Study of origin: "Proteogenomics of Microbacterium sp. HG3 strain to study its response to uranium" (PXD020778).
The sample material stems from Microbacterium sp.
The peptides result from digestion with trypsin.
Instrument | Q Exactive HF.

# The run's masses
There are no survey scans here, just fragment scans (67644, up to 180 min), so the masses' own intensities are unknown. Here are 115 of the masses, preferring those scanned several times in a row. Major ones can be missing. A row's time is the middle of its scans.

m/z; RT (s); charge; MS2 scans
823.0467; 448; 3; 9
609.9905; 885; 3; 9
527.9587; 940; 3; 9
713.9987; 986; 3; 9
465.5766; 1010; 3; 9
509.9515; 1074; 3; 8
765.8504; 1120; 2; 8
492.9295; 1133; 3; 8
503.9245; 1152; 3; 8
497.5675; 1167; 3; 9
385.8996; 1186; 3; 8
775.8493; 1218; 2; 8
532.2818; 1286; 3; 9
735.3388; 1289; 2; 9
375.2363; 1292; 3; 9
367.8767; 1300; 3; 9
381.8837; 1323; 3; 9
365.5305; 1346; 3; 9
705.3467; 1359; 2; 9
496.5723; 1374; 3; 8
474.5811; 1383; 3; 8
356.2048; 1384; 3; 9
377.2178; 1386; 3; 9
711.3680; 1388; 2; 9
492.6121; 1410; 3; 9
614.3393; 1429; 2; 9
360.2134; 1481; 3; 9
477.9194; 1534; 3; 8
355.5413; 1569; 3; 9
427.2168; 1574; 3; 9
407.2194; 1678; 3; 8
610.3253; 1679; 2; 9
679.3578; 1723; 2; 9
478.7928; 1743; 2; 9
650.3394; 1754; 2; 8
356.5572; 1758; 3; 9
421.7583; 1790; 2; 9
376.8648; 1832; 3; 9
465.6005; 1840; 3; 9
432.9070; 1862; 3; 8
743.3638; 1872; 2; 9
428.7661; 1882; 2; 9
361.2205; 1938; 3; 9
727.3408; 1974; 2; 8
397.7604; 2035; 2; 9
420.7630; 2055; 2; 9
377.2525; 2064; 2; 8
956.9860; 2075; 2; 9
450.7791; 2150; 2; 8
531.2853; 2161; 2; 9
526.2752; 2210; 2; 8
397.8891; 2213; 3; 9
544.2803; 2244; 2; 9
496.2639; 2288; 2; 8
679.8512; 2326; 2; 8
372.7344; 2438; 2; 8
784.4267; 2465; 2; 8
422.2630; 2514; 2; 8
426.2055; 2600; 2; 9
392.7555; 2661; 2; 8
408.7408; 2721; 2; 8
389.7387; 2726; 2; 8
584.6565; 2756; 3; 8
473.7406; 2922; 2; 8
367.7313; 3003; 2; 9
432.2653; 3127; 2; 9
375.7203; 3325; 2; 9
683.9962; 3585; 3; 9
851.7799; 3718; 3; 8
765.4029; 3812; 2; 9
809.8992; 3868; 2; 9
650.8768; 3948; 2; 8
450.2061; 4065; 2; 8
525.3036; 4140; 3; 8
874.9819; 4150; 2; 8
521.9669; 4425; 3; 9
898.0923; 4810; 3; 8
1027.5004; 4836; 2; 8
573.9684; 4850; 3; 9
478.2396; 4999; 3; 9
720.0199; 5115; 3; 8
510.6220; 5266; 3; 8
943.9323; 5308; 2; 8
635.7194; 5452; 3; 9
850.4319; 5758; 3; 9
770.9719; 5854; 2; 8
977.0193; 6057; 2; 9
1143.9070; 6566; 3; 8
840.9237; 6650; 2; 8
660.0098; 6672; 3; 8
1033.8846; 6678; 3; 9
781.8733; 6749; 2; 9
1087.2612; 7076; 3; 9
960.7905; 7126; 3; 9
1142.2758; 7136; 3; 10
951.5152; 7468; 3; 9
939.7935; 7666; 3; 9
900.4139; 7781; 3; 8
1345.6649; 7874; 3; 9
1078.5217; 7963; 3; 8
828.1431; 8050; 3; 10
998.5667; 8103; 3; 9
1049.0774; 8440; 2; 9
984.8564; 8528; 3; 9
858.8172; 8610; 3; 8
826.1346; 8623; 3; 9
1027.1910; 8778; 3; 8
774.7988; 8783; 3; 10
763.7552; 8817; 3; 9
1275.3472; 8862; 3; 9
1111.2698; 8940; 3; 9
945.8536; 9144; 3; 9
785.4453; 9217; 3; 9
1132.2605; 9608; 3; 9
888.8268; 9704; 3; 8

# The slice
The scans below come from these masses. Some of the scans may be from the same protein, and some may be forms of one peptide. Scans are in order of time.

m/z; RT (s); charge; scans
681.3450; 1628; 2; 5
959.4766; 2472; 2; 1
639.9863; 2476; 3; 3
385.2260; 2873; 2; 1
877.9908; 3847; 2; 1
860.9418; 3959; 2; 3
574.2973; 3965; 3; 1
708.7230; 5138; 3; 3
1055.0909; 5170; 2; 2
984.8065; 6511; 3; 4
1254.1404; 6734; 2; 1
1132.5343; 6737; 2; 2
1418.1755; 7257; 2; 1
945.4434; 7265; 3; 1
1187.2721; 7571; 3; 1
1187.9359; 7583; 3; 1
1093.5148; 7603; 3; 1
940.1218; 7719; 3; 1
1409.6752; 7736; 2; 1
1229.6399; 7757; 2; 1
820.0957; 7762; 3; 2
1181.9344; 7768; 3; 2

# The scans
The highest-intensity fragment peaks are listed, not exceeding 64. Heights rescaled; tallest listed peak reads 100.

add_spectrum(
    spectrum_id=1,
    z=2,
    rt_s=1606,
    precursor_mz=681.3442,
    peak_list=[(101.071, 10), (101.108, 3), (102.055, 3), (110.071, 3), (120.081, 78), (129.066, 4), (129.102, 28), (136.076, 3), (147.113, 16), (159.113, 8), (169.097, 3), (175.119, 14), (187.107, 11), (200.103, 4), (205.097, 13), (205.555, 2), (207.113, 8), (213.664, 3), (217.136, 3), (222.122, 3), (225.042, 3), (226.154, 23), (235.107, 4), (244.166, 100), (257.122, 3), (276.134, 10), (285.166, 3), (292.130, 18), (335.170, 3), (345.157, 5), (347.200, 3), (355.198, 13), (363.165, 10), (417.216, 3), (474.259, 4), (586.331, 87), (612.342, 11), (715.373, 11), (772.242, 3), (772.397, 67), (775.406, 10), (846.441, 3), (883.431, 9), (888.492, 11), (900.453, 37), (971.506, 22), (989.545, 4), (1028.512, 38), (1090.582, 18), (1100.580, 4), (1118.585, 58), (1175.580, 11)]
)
Top candidate: VSFGAQGEPAATAR - 99%
Fragment ions: {"101.071": "Q immonium", "102.055": "E immonium", "120.081": "F immonium", "129.066": "int(GA)", "159.113": "a2", "169.097": "b2-H2O", "175.119": "y1", "187.107": "b2", "200.103": "int(AQ)", "205.097": "int(FG)", "207.113": "int(SF-CO)", "235.107": "int(SF)", "257.122": "int(GAQ)", "276.134": "int(FGA)", "292.130": "int(SFG)", "347.200": "y3", "363.165": "int(SFGA)", "586.331": "y6", "715.373": "y7", "772.397": "y8", "883.431": "y9-NH3", "900.453": "y9", "1028.512": "y11", "1175.580": "y12"}
Another precursor seems to contribute: QRVVEYITEPK, charge 2, m/z 681.37; its peaks: y1 147.113, y2 244.166, b2 285.166, y4 474.259, b5 612.342, b6 775.406, b7 888.492, b8 989.545, b9 1118.585

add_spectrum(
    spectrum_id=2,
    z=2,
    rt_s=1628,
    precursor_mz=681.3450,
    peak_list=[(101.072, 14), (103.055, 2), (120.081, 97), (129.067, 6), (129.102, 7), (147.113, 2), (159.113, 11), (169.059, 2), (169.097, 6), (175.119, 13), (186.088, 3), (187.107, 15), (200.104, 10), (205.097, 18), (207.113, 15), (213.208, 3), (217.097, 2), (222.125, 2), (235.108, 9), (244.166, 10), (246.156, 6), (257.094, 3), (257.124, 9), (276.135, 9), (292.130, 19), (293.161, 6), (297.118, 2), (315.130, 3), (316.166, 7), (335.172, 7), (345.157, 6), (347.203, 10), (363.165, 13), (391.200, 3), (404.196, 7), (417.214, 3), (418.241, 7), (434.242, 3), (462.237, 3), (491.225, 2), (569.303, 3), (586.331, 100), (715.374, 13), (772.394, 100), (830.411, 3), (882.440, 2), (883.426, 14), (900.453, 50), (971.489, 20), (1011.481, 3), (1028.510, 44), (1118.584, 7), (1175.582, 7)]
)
The same precursor as scan 1 and at about the same time. Shared peaks include that scan's y1, y3, y6, y7, y8, y9, y11 and y12.
Top candidate: VSFGAQGEPAATAR - 99%
Fragment ions: {"101.072": "Q immonium", "120.081": "F immonium", "129.067": "int(GA)", "159.113": "a2", "169.097": "b2-H2O", "175.119": "y1", "186.088": "int(QG)", "187.107": "b2", "200.104": "int(AQ)", "205.097": "int(FG)", "207.113": "int(SF-CO)", "217.097": "int(SF-H2O)", "235.108": "int(SF)", "246.156": "y2", "257.124": "int(GAQ)", "276.135": "int(FGA)", "292.130": "int(SFG)", "297.118": "int(QGE-H2O)", "315.130": "int(QGE)", "316.166": "b3-H2O", "347.203": "y3", "363.165": "int(SFGA)", "391.200": "b4", "404.196": "int(FGAQ)", "418.241": "y4", "434.242": "a5", "462.237": "b5", "569.303": "y6-NH3", "586.331": "y6", "715.374": "y7", "772.394": "y8", "882.440": "y9-H2O", "883.426": "y9-NH3", "900.453": "y9", "971.489": "y10", "1011.481": "y11-NH3", "1028.510": "y11", "1175.582": "y12"}

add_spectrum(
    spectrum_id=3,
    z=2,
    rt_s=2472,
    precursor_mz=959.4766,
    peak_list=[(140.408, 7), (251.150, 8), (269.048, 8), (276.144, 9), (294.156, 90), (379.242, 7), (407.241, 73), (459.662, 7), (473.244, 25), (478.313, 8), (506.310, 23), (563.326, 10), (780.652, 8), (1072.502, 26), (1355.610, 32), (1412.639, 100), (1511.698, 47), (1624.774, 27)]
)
Top candidate: GVHLVGPADGELAGGDSGPGR - 90%
Source protein: Coenzyme A biosynthesis bifunctional protein CoaBC (coaBC, A0AAD3X4M1, Microbacterium maritypicum)
Fragment ions: {"251.150": "int(HL)", "276.144": "b3-H2O", "294.156": "b3", "379.242": "a4", "407.241": "b4", "473.244": "y5", "478.313": "a5", "506.310": "b5", "563.326": "b6", "1072.502": "y12", "1355.610": "y15", "1412.639": "y16", "1511.698": "y17", "1624.774": "y18"}

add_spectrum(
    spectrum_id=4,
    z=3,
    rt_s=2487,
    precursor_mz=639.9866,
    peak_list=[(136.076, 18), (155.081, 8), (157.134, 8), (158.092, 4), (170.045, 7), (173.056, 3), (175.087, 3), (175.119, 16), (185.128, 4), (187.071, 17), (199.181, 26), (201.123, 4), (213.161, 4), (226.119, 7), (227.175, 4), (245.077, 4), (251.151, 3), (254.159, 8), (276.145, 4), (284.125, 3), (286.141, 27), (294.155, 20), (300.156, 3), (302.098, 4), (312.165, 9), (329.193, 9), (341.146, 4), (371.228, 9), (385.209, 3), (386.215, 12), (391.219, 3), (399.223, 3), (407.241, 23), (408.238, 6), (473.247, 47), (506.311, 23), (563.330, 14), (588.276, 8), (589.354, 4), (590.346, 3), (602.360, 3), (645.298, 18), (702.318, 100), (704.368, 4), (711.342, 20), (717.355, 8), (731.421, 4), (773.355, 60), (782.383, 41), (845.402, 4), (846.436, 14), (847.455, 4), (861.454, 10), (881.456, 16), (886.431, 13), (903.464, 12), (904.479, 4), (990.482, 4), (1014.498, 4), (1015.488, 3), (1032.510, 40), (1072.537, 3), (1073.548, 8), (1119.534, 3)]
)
Same neutral mass as scan 3, at another charge and at about the same time. Recurring here: scan 3's b3, b4, b5, b6 and y5.
Top candidate: GVHLVGPADGELAGGDSGPGR - 99%
Source protein: Coenzyme A biosynthesis bifunctional protein CoaBC (coaBC, A0AAD3X4M1, Microbacterium maritypicum)
Fragment ions: {"155.081": "int(GP)", "157.134": "int(LA-CO)", "158.092": "y1-NH3", "173.056": "int(DG)", "175.119": "y1", "185.128": "int(LA)", "187.071": "int(AD)", "213.161": "int(LV)", "226.119": "int(GPA)", "251.151": "int(HL)", "276.145": "b3-H2O", "284.125": "int(PAD)", "294.155": "b3", "300.156": "int(GEL)", "302.098": "int(DGE)", "312.165": "y3-NH3", "329.193": "y3", "341.146": "int(GPAD)", "386.215": "y4", "407.241": "b4", "473.247": "y5", "506.311": "b5", "563.330": "b6", "588.276": "y6", "645.298": "y7", "702.318": "y8", "731.421": "b8", "773.355": "y9", "846.436": "b9", "886.431": "y10", "903.464": "b10", "1014.498": "b11-H2O", "1015.488": "y11", "1032.510": "b11"}

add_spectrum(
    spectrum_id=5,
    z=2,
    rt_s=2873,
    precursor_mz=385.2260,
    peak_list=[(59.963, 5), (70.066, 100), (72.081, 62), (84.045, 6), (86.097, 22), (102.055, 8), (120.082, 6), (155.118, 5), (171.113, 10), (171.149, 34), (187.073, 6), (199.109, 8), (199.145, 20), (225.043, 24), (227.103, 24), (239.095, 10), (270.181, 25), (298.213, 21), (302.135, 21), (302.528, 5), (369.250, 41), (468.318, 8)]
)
Top candidate: VVVAVPEG - 99%
Fragment ions: {"70.066": "P immonium", "72.081": "V immonium", "84.045": "E-H2O immonium", "102.055": "E immonium", "171.113": "int(VA)", "171.149": "a2", "187.073": "y2-H2O", "199.109": "int(PE-CO)", "199.145": "b2", "227.103": "int(PE)", "270.181": "int(VVA)", "298.213": "b3", "302.135": "y3", "369.250": "b4", "468.318": "b5"}

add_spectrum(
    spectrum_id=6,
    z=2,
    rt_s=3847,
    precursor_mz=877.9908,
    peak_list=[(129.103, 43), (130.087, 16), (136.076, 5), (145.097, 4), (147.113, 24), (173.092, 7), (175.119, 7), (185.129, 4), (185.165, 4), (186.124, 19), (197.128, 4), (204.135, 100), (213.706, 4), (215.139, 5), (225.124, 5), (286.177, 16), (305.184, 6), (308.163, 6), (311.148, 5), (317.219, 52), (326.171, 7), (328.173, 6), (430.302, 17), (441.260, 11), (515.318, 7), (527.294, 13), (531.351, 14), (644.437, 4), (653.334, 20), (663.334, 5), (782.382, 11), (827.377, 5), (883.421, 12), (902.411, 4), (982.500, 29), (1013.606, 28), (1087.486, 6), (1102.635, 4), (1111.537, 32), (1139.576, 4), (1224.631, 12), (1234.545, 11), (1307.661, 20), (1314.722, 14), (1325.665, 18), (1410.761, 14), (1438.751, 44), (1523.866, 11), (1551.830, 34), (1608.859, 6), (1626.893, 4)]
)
Top candidate: NGRIPDETVELTLIGK - 99%
Fragment ions: {"129.103": "y1-H2O", "130.087": "y1-NH3", "147.113": "y1", "186.124": "y2-H2O", "197.128": "int(LT-H2O)", "204.135": "y2", "215.139": "int(LT)", "311.148": "b3-NH3", "317.219": "y3", "326.171": "int(IPD)", "328.173": "b3", "430.302": "y4", "441.260": "b4", "531.351": "y5", "644.437": "y6", "653.334": "b6", "663.334": "b12++", "782.382": "b7", "883.421": "b8", "982.500": "b9", "1102.635": "y10", "1111.537": "b10", "1224.631": "b11", "1307.661": "b12-H2O", "1314.722": "y12", "1325.665": "b12", "1410.761": "y13-NH3", "1438.751": "b13", "1551.830": "b14", "1608.859": "b15"}

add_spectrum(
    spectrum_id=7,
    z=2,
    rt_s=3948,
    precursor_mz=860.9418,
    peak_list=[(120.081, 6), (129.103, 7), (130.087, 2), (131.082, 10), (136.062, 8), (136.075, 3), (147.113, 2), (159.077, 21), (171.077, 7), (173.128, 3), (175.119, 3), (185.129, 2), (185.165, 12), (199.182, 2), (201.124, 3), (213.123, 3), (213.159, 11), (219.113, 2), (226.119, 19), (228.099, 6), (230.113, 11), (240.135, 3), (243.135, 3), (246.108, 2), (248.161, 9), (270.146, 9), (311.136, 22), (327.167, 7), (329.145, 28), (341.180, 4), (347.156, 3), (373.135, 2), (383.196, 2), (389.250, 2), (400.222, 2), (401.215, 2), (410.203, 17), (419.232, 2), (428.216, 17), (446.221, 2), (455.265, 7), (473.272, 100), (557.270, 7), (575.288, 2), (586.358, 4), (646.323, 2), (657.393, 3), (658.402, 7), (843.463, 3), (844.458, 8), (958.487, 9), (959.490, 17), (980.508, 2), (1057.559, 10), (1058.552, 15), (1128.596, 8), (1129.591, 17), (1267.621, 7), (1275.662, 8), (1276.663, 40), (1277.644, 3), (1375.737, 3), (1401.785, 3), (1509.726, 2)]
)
Top candidate: SASTVFAVDADALPQTK - 99%
Fragment ions: {"120.081": "F immonium", "129.103": "y1-H2O", "130.087": "y1-NH3", "131.082": "a2", "147.113": "y1", "159.077": "b2", "173.128": "int(TV-CO)", "185.129": "int(AL)", "201.124": "int(TV)", "219.113": "int(FA)", "226.119": "int(PQ)", "228.099": "b3-H2O", "230.113": "int(QT)", "246.108": "b3", "248.161": "y2", "327.167": "int(PQT)", "329.145": "b4-H2O", "347.156": "b4", "373.135": "int(DADA)", "419.232": "int(TVFA)", "428.216": "b5-H2O", "446.221": "b5", "455.265": "y4-H2O", "473.272": "y4", "575.288": "b6-H2O", "586.358": "y5", "646.323": "b7-H2O", "657.393": "y6", "843.463": "y8", "958.487": "y9", "1057.559": "y10", "1128.596": "y11", "1275.662": "y12"}

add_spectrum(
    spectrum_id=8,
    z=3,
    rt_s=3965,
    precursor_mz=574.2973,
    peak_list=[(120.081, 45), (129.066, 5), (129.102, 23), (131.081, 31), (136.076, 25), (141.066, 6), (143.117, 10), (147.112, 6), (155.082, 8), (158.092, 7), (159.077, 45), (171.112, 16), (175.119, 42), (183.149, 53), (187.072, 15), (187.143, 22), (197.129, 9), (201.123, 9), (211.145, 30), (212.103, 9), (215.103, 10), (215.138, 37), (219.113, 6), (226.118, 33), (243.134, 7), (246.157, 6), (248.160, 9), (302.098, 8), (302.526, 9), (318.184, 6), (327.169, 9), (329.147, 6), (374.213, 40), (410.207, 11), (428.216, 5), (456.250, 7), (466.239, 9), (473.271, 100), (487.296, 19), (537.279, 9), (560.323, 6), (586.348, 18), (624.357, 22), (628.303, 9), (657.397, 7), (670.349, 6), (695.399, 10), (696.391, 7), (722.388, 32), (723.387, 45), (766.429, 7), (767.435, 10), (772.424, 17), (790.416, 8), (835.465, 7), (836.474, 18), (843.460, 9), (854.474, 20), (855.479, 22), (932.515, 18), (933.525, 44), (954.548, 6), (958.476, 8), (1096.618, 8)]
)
The same neutral mass as scan 7, at another charge and at about the same time. Shared peaks include scan 7's b2, y1, y2, y4, y5, y6, y8 and y9.
Top candidate: SASTVFAVDADALPQTK - 99%
Fragment ions: {"120.081": "F immonium", "129.102": "y1-H2O", "131.081": "a2", "141.066": "b2-H2O", "147.112": "y1", "159.077": "b2", "248.160": "y2", "302.098": "int(DAD)", "327.169": "int(PQT)", "329.147": "b4-H2O", "428.216": "b5-H2O", "456.250": "y4-NH3", "473.271": "y4", "586.348": "y5", "657.397": "y6", "772.424": "y7", "843.460": "y8", "958.476": "y9"}
Another precursor seems to contribute: VDRDALLAVAAHIGAAR, charge 3, m/z 573.66; its peaks: y1 175.119, b2 215.103, y2 246.157, y4 374.213, y5 487.296, y6 624.357, b6 670.349, y7 695.399, y8 766.429, b8 854.474

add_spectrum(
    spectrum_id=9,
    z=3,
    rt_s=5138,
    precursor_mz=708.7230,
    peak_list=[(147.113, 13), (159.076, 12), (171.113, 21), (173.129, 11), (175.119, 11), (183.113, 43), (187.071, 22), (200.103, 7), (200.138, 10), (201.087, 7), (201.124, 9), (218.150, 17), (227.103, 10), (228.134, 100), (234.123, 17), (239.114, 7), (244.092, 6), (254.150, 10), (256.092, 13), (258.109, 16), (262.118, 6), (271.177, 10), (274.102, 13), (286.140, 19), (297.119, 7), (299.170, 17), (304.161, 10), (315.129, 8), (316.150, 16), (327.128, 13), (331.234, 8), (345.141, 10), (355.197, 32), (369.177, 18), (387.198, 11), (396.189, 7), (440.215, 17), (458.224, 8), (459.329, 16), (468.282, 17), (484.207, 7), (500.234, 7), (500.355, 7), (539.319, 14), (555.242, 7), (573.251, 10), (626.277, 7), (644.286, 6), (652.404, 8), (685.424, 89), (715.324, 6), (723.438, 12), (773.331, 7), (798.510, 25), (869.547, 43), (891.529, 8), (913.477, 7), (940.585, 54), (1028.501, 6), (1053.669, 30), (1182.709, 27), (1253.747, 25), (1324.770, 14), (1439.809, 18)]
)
Top candidate: GAVADASLDAAELAALPEKIAK - 99%
Fragment ions: {"147.113": "y1", "159.076": "int(AS)", "171.113": "int(AV)", "187.071": "int(AD)", "200.138": "a3", "201.087": "int(AE)", "201.124": "y2-NH3", "218.150": "y2", "227.103": "int(PE)", "228.134": "b3", "256.092": "int(DAS-H2O)", "258.109": "int(ADA)", "271.177": "a4", "274.102": "int(DAS)", "286.140": "int(VAD)", "299.170": "b4", "316.150": "int(SLD)", "331.234": "y3", "345.141": "int(ADAS)", "355.197": "int(PEK)", "396.189": "b5-H2O", "459.329": "y4", "468.282": "int(LPEK)", "539.319": "int(PEKIA)", "685.424": "y6", "798.510": "y7", "869.547": "y8", "940.585": "y9", "1053.669": "y10", "1182.709": "y11", "1253.747": "y12", "1439.809": "y14"}

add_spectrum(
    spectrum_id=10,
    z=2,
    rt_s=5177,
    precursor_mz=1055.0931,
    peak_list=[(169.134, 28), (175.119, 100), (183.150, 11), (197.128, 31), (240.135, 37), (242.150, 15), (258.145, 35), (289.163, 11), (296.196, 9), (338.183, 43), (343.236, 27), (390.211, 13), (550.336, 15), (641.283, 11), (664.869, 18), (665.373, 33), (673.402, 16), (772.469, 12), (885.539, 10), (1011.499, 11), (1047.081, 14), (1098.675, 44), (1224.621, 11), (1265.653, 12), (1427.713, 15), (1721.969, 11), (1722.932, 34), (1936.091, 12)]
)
Top candidate: ISGLPVVDDDGRLVGIITNR - 90%
Fragment ions: {"169.134": "int(PV-CO)", "175.119": "y1", "197.128": "int(PV)", "240.135": "b3-H2O", "258.145": "b3", "289.163": "y2", "296.196": "int(PVV)", "390.211": "y3", "641.283": "int(PVVDDD)", "664.869": "y12++", "673.402": "y6", "772.469": "y7", "1011.499": "b10", "1098.675": "y10", "1224.621": "b12"}

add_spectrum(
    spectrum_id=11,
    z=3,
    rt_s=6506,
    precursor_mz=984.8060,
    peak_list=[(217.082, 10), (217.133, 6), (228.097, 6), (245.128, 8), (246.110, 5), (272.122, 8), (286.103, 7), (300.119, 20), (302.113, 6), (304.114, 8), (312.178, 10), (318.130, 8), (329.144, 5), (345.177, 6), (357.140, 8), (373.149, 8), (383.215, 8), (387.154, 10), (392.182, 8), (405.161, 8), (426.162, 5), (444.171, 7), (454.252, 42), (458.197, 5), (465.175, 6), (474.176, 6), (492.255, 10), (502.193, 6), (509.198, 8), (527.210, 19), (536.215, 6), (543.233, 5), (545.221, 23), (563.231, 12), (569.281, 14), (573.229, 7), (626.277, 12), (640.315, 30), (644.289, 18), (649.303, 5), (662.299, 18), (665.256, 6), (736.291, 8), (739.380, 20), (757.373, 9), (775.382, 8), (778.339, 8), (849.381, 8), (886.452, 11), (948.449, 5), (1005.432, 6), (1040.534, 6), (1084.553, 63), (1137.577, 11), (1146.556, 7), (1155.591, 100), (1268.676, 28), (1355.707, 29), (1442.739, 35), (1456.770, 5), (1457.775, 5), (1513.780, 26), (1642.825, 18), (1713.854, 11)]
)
Top candidate: TSESSAVLYDWAEASSIATPFVADAAHR - 99%
Fragment ions: {"217.082": "int(SE)", "217.133": "int(PF-CO)", "228.097": "int(SSA-H2O)", "245.128": "int(PF)", "246.110": "int(SSA)", "272.122": "int(AEA)", "286.103": "int(SES-H2O)", "300.119": "b3-H2O", "302.113": "int(DW)", "304.114": "int(SES)", "312.178": "y2", "318.130": "b3", "329.144": "int(ADAA)", "345.177": "int(SSAV)", "373.149": "int(DWA)", "383.215": "y3", "387.154": "b4-H2O", "392.182": "int(LYD)", "405.161": "b4", "454.252": "y4", "465.175": "int(YDW)", "492.255": "y9++", "502.193": "int(DWAE)", "536.215": "int(YDWA)", "545.221": "b6-H2O", "563.231": "b6", "569.281": "y5", "640.315": "y6", "644.289": "b7-H2O", "662.299": "b7", "739.380": "y7", "757.373": "b8-H2O", "775.382": "b8", "886.452": "y8", "1084.553": "y10", "1137.577": "y11-H2O", "1155.591": "y11", "1268.676": "y12", "1355.707": "y13", "1442.739": "y14", "1513.780": "y15", "1642.825": "y16", "1713.854": "y17"}

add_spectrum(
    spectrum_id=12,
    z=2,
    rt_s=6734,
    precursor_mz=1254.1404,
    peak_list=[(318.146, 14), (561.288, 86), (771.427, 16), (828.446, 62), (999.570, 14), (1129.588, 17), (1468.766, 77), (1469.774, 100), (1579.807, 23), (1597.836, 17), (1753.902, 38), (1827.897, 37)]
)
Top candidate: MVSFAFAGVEPEIMGIGPIPSTEK - 80% or MVSFAFAGVQPEIMGIGPIPSTEK isolated at M+1 - 10%
More than one sequence is compatible with the scan.
Source protein: acetyl-CoA C-acyltransferase (fadA_1, A0A4Y3QKL7, Microbacterium testaceum), if the peptide is right
Fragment ions (first sequence): {"318.146": "b3", "561.288": "y5", "771.427": "y7", "828.446": "y8", "1129.588": "y11", "1468.766": "y14", "1469.774": "y14 M+1", "1579.807": "y15-H2O", "1597.836": "y15", "1753.902": "y17"}

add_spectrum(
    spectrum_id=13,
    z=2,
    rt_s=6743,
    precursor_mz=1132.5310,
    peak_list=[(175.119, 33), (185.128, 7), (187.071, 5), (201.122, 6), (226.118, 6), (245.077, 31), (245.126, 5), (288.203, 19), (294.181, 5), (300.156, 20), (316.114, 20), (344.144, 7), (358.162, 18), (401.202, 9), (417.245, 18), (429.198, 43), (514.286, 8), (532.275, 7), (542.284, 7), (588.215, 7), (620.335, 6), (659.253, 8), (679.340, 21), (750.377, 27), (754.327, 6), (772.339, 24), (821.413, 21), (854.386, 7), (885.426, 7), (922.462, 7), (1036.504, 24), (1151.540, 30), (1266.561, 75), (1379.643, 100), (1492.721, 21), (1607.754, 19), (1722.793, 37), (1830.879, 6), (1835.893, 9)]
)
Top candidate: IADEIDDILDDNTAAFDELR - 99%
Fragment ions: {"175.119": "y1", "185.128": "b2", "187.071": "int(AD)", "245.077": "int(DE)", "288.203": "y2", "300.156": "b3", "316.114": "int(ADE)", "344.144": "int(IDD)", "358.162": "int(DEI)", "401.202": "a4", "417.245": "y3", "429.198": "b4", "514.286": "a5", "532.275": "y4", "542.284": "b5", "679.340": "y5", "750.377": "y6", "754.327": "b7-H2O", "772.339": "b7", "821.413": "y7", "885.426": "b8", "922.462": "y8", "1036.504": "y9", "1151.540": "y10", "1266.561": "y11", "1379.643": "y12", "1492.721": "y13", "1607.754": "y14", "1722.793": "y15"}

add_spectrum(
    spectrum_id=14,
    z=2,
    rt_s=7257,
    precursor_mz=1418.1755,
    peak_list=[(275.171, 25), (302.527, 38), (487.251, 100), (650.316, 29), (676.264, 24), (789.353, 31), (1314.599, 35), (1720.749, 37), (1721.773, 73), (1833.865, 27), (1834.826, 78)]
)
Top candidate: AM(+15.99)EAADALLVLGSDFPYEQFYPDGAK isolated at M+1 - 90%
Fragment ions: {"275.171": "y3", "487.251": "y5", "650.316": "y6", "676.264": "b7", "789.353": "b8", "1314.599": "y11", "1720.749": "y15", "1833.865": "y16"}

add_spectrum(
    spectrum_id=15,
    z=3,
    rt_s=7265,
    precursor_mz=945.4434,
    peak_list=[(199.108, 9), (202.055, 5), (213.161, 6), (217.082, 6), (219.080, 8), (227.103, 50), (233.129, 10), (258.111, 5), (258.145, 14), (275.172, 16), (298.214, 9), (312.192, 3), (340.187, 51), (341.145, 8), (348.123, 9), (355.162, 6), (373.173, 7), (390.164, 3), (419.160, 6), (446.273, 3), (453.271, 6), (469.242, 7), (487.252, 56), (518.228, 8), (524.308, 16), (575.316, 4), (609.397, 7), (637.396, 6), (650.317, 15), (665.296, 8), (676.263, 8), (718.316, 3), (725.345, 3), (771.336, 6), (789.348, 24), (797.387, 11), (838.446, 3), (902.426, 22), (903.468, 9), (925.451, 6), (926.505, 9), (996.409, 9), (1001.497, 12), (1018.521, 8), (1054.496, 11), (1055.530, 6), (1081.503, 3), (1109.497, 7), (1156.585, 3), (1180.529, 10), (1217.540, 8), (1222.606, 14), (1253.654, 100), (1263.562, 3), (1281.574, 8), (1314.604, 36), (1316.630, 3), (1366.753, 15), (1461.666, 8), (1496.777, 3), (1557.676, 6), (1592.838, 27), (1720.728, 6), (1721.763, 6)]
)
Top candidate: AM(+15.99)EAADALLVLGSDFPYEQFYPDGAK - 99%
Fragment ions: {"219.080": "b2", "258.111": "int(AAD)", "258.145": "y3-NH3", "275.172": "y3", "341.145": "int(PDGA)", "348.123": "b3", "355.162": "b4-CH4SO", "373.173": "y4-NH3", "390.164": "int(PYE)", "419.160": "b4", "469.242": "y5-H2O", "487.252": "y5", "518.228": "int(PYEQ)", "650.317": "y6", "665.296": "int(PYEQF)", "676.263": "b7", "725.345": "b8-CH4SO", "771.336": "b8-H2O", "789.348": "b8", "797.387": "y7", "902.426": "b9", "925.451": "y8", "1001.497": "b10", "1054.496": "y9", "1217.540": "y10", "1314.604": "y11", "1461.666": "y12"}
Another precursor seems to contribute: LALPELPTEYFIQSLR, charge 2, m/z 945.52; its peaks: b3 298.214, b5 524.308, b6 637.396, y7 926.505, y10 1253.654, y13 1592.838

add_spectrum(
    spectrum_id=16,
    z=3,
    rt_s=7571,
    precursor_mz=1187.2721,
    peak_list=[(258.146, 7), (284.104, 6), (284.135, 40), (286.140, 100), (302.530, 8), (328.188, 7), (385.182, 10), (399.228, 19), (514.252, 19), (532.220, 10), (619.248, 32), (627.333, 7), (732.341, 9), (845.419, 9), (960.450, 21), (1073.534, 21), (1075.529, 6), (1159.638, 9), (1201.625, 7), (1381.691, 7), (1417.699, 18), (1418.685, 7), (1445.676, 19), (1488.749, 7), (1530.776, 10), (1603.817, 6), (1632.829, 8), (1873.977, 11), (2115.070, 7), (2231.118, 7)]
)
Top candidate: DAVIDLGYVERGELTLEQLDEKLDLLSM(+15.99)THAG - 99%
Fragment ions: {"258.146": "a3", "284.135": "y3", "286.140": "b3", "328.188": "int(VID)", "385.182": "y4", "399.228": "b4", "514.252": "b5", "532.220": "y5", "619.248": "y6", "627.333": "b6", "732.341": "y7", "845.419": "y8", "960.450": "y9", "1073.534": "y10", "1075.529": "b10", "1201.625": "y11", "1381.691": "y13-CH4SO", "1417.699": "b13", "1445.676": "y13", "1530.776": "b14", "1873.977": "b17", "2115.070": "b19"}

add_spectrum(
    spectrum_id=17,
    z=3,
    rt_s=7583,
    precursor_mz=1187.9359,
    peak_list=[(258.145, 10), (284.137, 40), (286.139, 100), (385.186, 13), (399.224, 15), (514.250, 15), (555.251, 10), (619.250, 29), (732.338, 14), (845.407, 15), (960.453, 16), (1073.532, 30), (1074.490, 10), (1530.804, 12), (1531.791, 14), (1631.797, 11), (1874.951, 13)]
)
Top candidate: DAVIDLGYVERGELTLEQLDEKLDLLSM(+15.99)THAG isolated at M+2 - 85%
Fragment ions: {"258.145": "a3", "284.137": "y3", "286.139": "b3", "385.186": "y4", "399.224": "b4", "514.250": "b5", "555.251": "y6-CH4SO", "619.250": "y6", "732.338": "y7", "845.407": "y8", "960.453": "y9", "1073.532": "y10", "1530.804": "b14", "1631.797": "b15"}

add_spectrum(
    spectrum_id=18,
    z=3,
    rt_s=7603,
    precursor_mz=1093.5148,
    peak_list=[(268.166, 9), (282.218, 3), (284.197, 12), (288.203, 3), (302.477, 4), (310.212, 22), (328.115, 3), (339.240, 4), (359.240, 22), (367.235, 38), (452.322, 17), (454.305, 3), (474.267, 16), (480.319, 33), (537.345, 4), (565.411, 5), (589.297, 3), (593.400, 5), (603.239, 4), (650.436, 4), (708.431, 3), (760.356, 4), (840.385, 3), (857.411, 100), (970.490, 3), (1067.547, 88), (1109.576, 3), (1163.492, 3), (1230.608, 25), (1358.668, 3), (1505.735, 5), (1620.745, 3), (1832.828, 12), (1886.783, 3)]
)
Top candidate: none found

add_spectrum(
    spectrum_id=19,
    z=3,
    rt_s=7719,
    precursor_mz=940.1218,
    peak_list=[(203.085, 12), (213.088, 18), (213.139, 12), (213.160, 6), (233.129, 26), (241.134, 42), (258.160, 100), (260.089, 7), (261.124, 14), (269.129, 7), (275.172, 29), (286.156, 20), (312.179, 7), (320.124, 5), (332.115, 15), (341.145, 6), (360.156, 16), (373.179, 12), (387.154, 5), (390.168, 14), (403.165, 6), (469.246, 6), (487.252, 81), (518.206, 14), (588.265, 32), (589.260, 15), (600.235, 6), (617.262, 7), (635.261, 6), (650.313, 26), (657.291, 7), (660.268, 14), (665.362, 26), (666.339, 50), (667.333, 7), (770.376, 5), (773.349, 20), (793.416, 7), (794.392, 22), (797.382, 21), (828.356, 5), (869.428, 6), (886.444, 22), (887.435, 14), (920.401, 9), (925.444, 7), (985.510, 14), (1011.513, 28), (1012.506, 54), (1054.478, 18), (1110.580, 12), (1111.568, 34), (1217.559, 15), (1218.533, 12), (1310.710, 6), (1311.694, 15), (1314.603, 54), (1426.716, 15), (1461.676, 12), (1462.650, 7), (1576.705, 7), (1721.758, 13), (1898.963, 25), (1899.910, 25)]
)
Relative to scan 15, the neutral mass is about 15.96 Da lighter. Shared peaks include that scan's y5, y6, y7, y8, y9, y10, y11 and y12. Moved by the same mass: scan 15's b9 to 886.444, b10 to 985.510.
Top candidate: AMEAADALLVLGSDFPYEQFYPDGAK - 90%
Fragment ions: {"203.085": "b2", "260.089": "int(GSD)", "275.172": "y3", "341.145": "int(PDGA)", "360.156": "int(DFP)", "373.179": "y4-NH3", "387.154": "int(EAAD)", "390.168": "int(PYE)", "403.165": "b4", "469.246": "y5-H2O", "487.252": "y5", "650.313": "y6", "660.268": "b7", "773.349": "b8", "797.382": "y7", "828.356": "int(PYEQFY)", "886.444": "b9", "925.444": "y8", "985.510": "b10", "1054.478": "y9", "1217.559": "y10", "1314.603": "y11", "1461.676": "y12", "1576.705": "y13"}

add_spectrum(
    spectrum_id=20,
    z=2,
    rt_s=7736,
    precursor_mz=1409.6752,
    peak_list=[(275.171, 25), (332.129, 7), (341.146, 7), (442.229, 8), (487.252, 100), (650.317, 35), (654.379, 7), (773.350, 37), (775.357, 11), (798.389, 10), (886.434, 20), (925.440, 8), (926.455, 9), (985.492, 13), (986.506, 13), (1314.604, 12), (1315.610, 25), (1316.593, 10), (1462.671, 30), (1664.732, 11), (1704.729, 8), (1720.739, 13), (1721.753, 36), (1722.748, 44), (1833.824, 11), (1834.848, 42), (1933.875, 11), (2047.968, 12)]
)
The same neutral mass as scan 19, in a different charge state and at about the same time. The peaks in common include scan 19's b8, b9, b10, y3, y5, y6, y8 and y11.
Top candidate: AMEAADALLVLGSDFPYEQFYPDGAK - 90%
Fragment ions: {"275.171": "y3", "332.129": "b3", "341.146": "int(PDGA)", "487.252": "y5", "650.317": "y6", "773.350": "b8", "886.434": "b9", "925.440": "y8", "985.492": "b10", "1314.604": "y11", "1720.739": "y15", "1833.824": "y16"}

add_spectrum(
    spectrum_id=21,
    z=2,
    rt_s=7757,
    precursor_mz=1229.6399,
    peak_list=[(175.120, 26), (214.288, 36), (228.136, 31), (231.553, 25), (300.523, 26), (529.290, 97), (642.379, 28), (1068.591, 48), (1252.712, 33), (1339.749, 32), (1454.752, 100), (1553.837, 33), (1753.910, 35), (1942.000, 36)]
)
Top candidate: QVAFASTAEVDSAIAAAAAALPAWR - 90%
Fragment ions: {"175.120": "y1", "228.136": "b2", "529.290": "y4", "642.379": "y5", "1068.591": "y11", "1252.712": "y13", "1339.749": "y14", "1454.752": "y15", "1553.837": "y16", "1753.910": "y18", "1942.000": "y20"}

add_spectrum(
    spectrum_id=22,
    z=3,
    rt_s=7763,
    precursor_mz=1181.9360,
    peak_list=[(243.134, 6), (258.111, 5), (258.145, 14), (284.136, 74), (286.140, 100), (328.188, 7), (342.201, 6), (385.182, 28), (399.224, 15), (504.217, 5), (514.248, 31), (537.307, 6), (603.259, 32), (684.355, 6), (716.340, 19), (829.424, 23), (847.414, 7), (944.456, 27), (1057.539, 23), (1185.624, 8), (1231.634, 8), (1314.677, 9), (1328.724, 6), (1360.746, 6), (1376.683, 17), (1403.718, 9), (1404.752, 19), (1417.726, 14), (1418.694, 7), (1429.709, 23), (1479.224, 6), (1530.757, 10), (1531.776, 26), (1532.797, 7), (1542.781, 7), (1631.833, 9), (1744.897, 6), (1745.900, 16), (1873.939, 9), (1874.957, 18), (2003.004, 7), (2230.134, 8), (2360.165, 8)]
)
Against scan 16, this peptide measures about 16.01 Da lighter. The peaks in common include that scan's b3, b4, b5, b14, b17, y3 and y4. Moved by the same mass: that scan's y7 to 716.340, y8 to 829.424, y9 to 944.456, y10 to 1057.539, y11 to 1185.624.
Top candidate: DAVIDLGYVERGELTLEQLDEKLDLLSMTHAG - 99%
Fragment ions: {"243.134": "int(EL)", "258.145": "a3", "284.136": "y3", "286.140": "b3", "328.188": "int(VID)", "342.201": "int(IDL)", "385.182": "y4", "399.224": "b4", "514.248": "b5", "603.259": "y6", "684.355": "b7", "716.340": "y7", "829.424": "y8", "847.414": "b8", "944.456": "y9", "1057.539": "y10", "1185.624": "y11", "1231.634": "b11", "1314.677": "y12", "1429.709": "y13", "1530.757": "b14", "1542.781": "y14", "1631.833": "b15", "1744.897": "b16", "1873.939": "b17", "1874.957": "b17 M+1", "2230.134": "b20"}

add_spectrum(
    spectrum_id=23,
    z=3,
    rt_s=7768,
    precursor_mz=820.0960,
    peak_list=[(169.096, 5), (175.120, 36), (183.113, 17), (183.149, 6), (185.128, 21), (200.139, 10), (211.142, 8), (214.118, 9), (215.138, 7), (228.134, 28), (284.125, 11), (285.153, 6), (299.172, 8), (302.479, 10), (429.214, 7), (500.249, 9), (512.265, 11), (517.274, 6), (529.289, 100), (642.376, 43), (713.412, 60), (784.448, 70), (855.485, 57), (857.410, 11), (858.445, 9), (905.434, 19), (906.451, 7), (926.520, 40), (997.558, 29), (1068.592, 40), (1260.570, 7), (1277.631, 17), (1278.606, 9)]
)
The same neutral mass as scan 21, in a different charge state and at about the same time. The peaks in common include scan 21's b2, y1, y4, y5 and y11.
Top candidate: QVAFASTAEVDSAIAAAAAALPAWR - 99%
Fragment ions: {"169.096": "int(PA)", "175.120": "y1", "183.149": "int(LP-CO)", "185.128": "int(AI)", "200.139": "a2", "211.142": "int(LP)", "214.118": "int(AAA)", "228.134": "b2", "299.172": "b3", "429.214": "b4-NH3", "500.249": "b5-NH3", "512.265": "y4-NH3", "517.274": "b5", "529.289": "y4", "642.376": "y5", "713.412": "y6", "784.448": "y7", "855.485": "y8", "905.434": "b9", "926.520": "y9", "997.558": "y10", "1068.592": "y11", "1260.570": "b13-NH3"}

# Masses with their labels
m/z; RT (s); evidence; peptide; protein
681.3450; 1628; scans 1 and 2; VSFGAQGEPAATAR; -
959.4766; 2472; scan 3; GVHLVGPADGELAGGDSGPGR; coaBC
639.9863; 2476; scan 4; GVHLVGPADGELAGGDSGPGR; coaBC
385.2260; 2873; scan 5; VVVAVPEG; -
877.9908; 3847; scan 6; NGRIPDETVELTLIGK; -
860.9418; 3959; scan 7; SASTVFAVDADALPQTK; -
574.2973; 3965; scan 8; SASTVFAVDADALPQTK; -
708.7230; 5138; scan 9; GAVADASLDAAELAALPEKIAK; -
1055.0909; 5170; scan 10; ISGLPVVDDDGRLVGIITNR; -
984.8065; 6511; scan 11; TSESSAVLYDWAEASSIATPFVADAAHR; -
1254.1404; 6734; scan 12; MVSFAFAGVEPEIMGIGPIPSTEK (uncertain); acetyl-CoA C-acyltransferase (A0A4Y3QKL7), if the peptide is right
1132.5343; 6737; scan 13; IADEIDDILDDNTAAFDELR; -
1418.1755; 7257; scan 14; AM(+15.99)EAADALLVLGSDFPYEQFYPDGAK isolated at M+1; -
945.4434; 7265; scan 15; AM(+15.99)EAADALLVLGSDFPYEQFYPDGAK; -
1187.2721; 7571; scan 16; DAVIDLGYVERGELTLEQLDEKLDLLSM(+15.99)THAG; -
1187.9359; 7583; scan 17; DAVIDLGYVERGELTLEQLDEKLDLLSM(+15.99)THAG isolated at M+2; -
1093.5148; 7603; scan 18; no label; -
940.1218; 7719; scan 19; AMEAADALLVLGSDFPYEQFYPDGAK; -
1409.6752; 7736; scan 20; AMEAADALLVLGSDFPYEQFYPDGAK; -
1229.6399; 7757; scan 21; QVAFASTAEVDSAIAAAAAALPAWR; -
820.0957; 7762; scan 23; QVAFASTAEVDSAIAAAAAALPAWR; -
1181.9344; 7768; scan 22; DAVIDLGYVERGELTLEQLDEKLDLLSMTHAG; -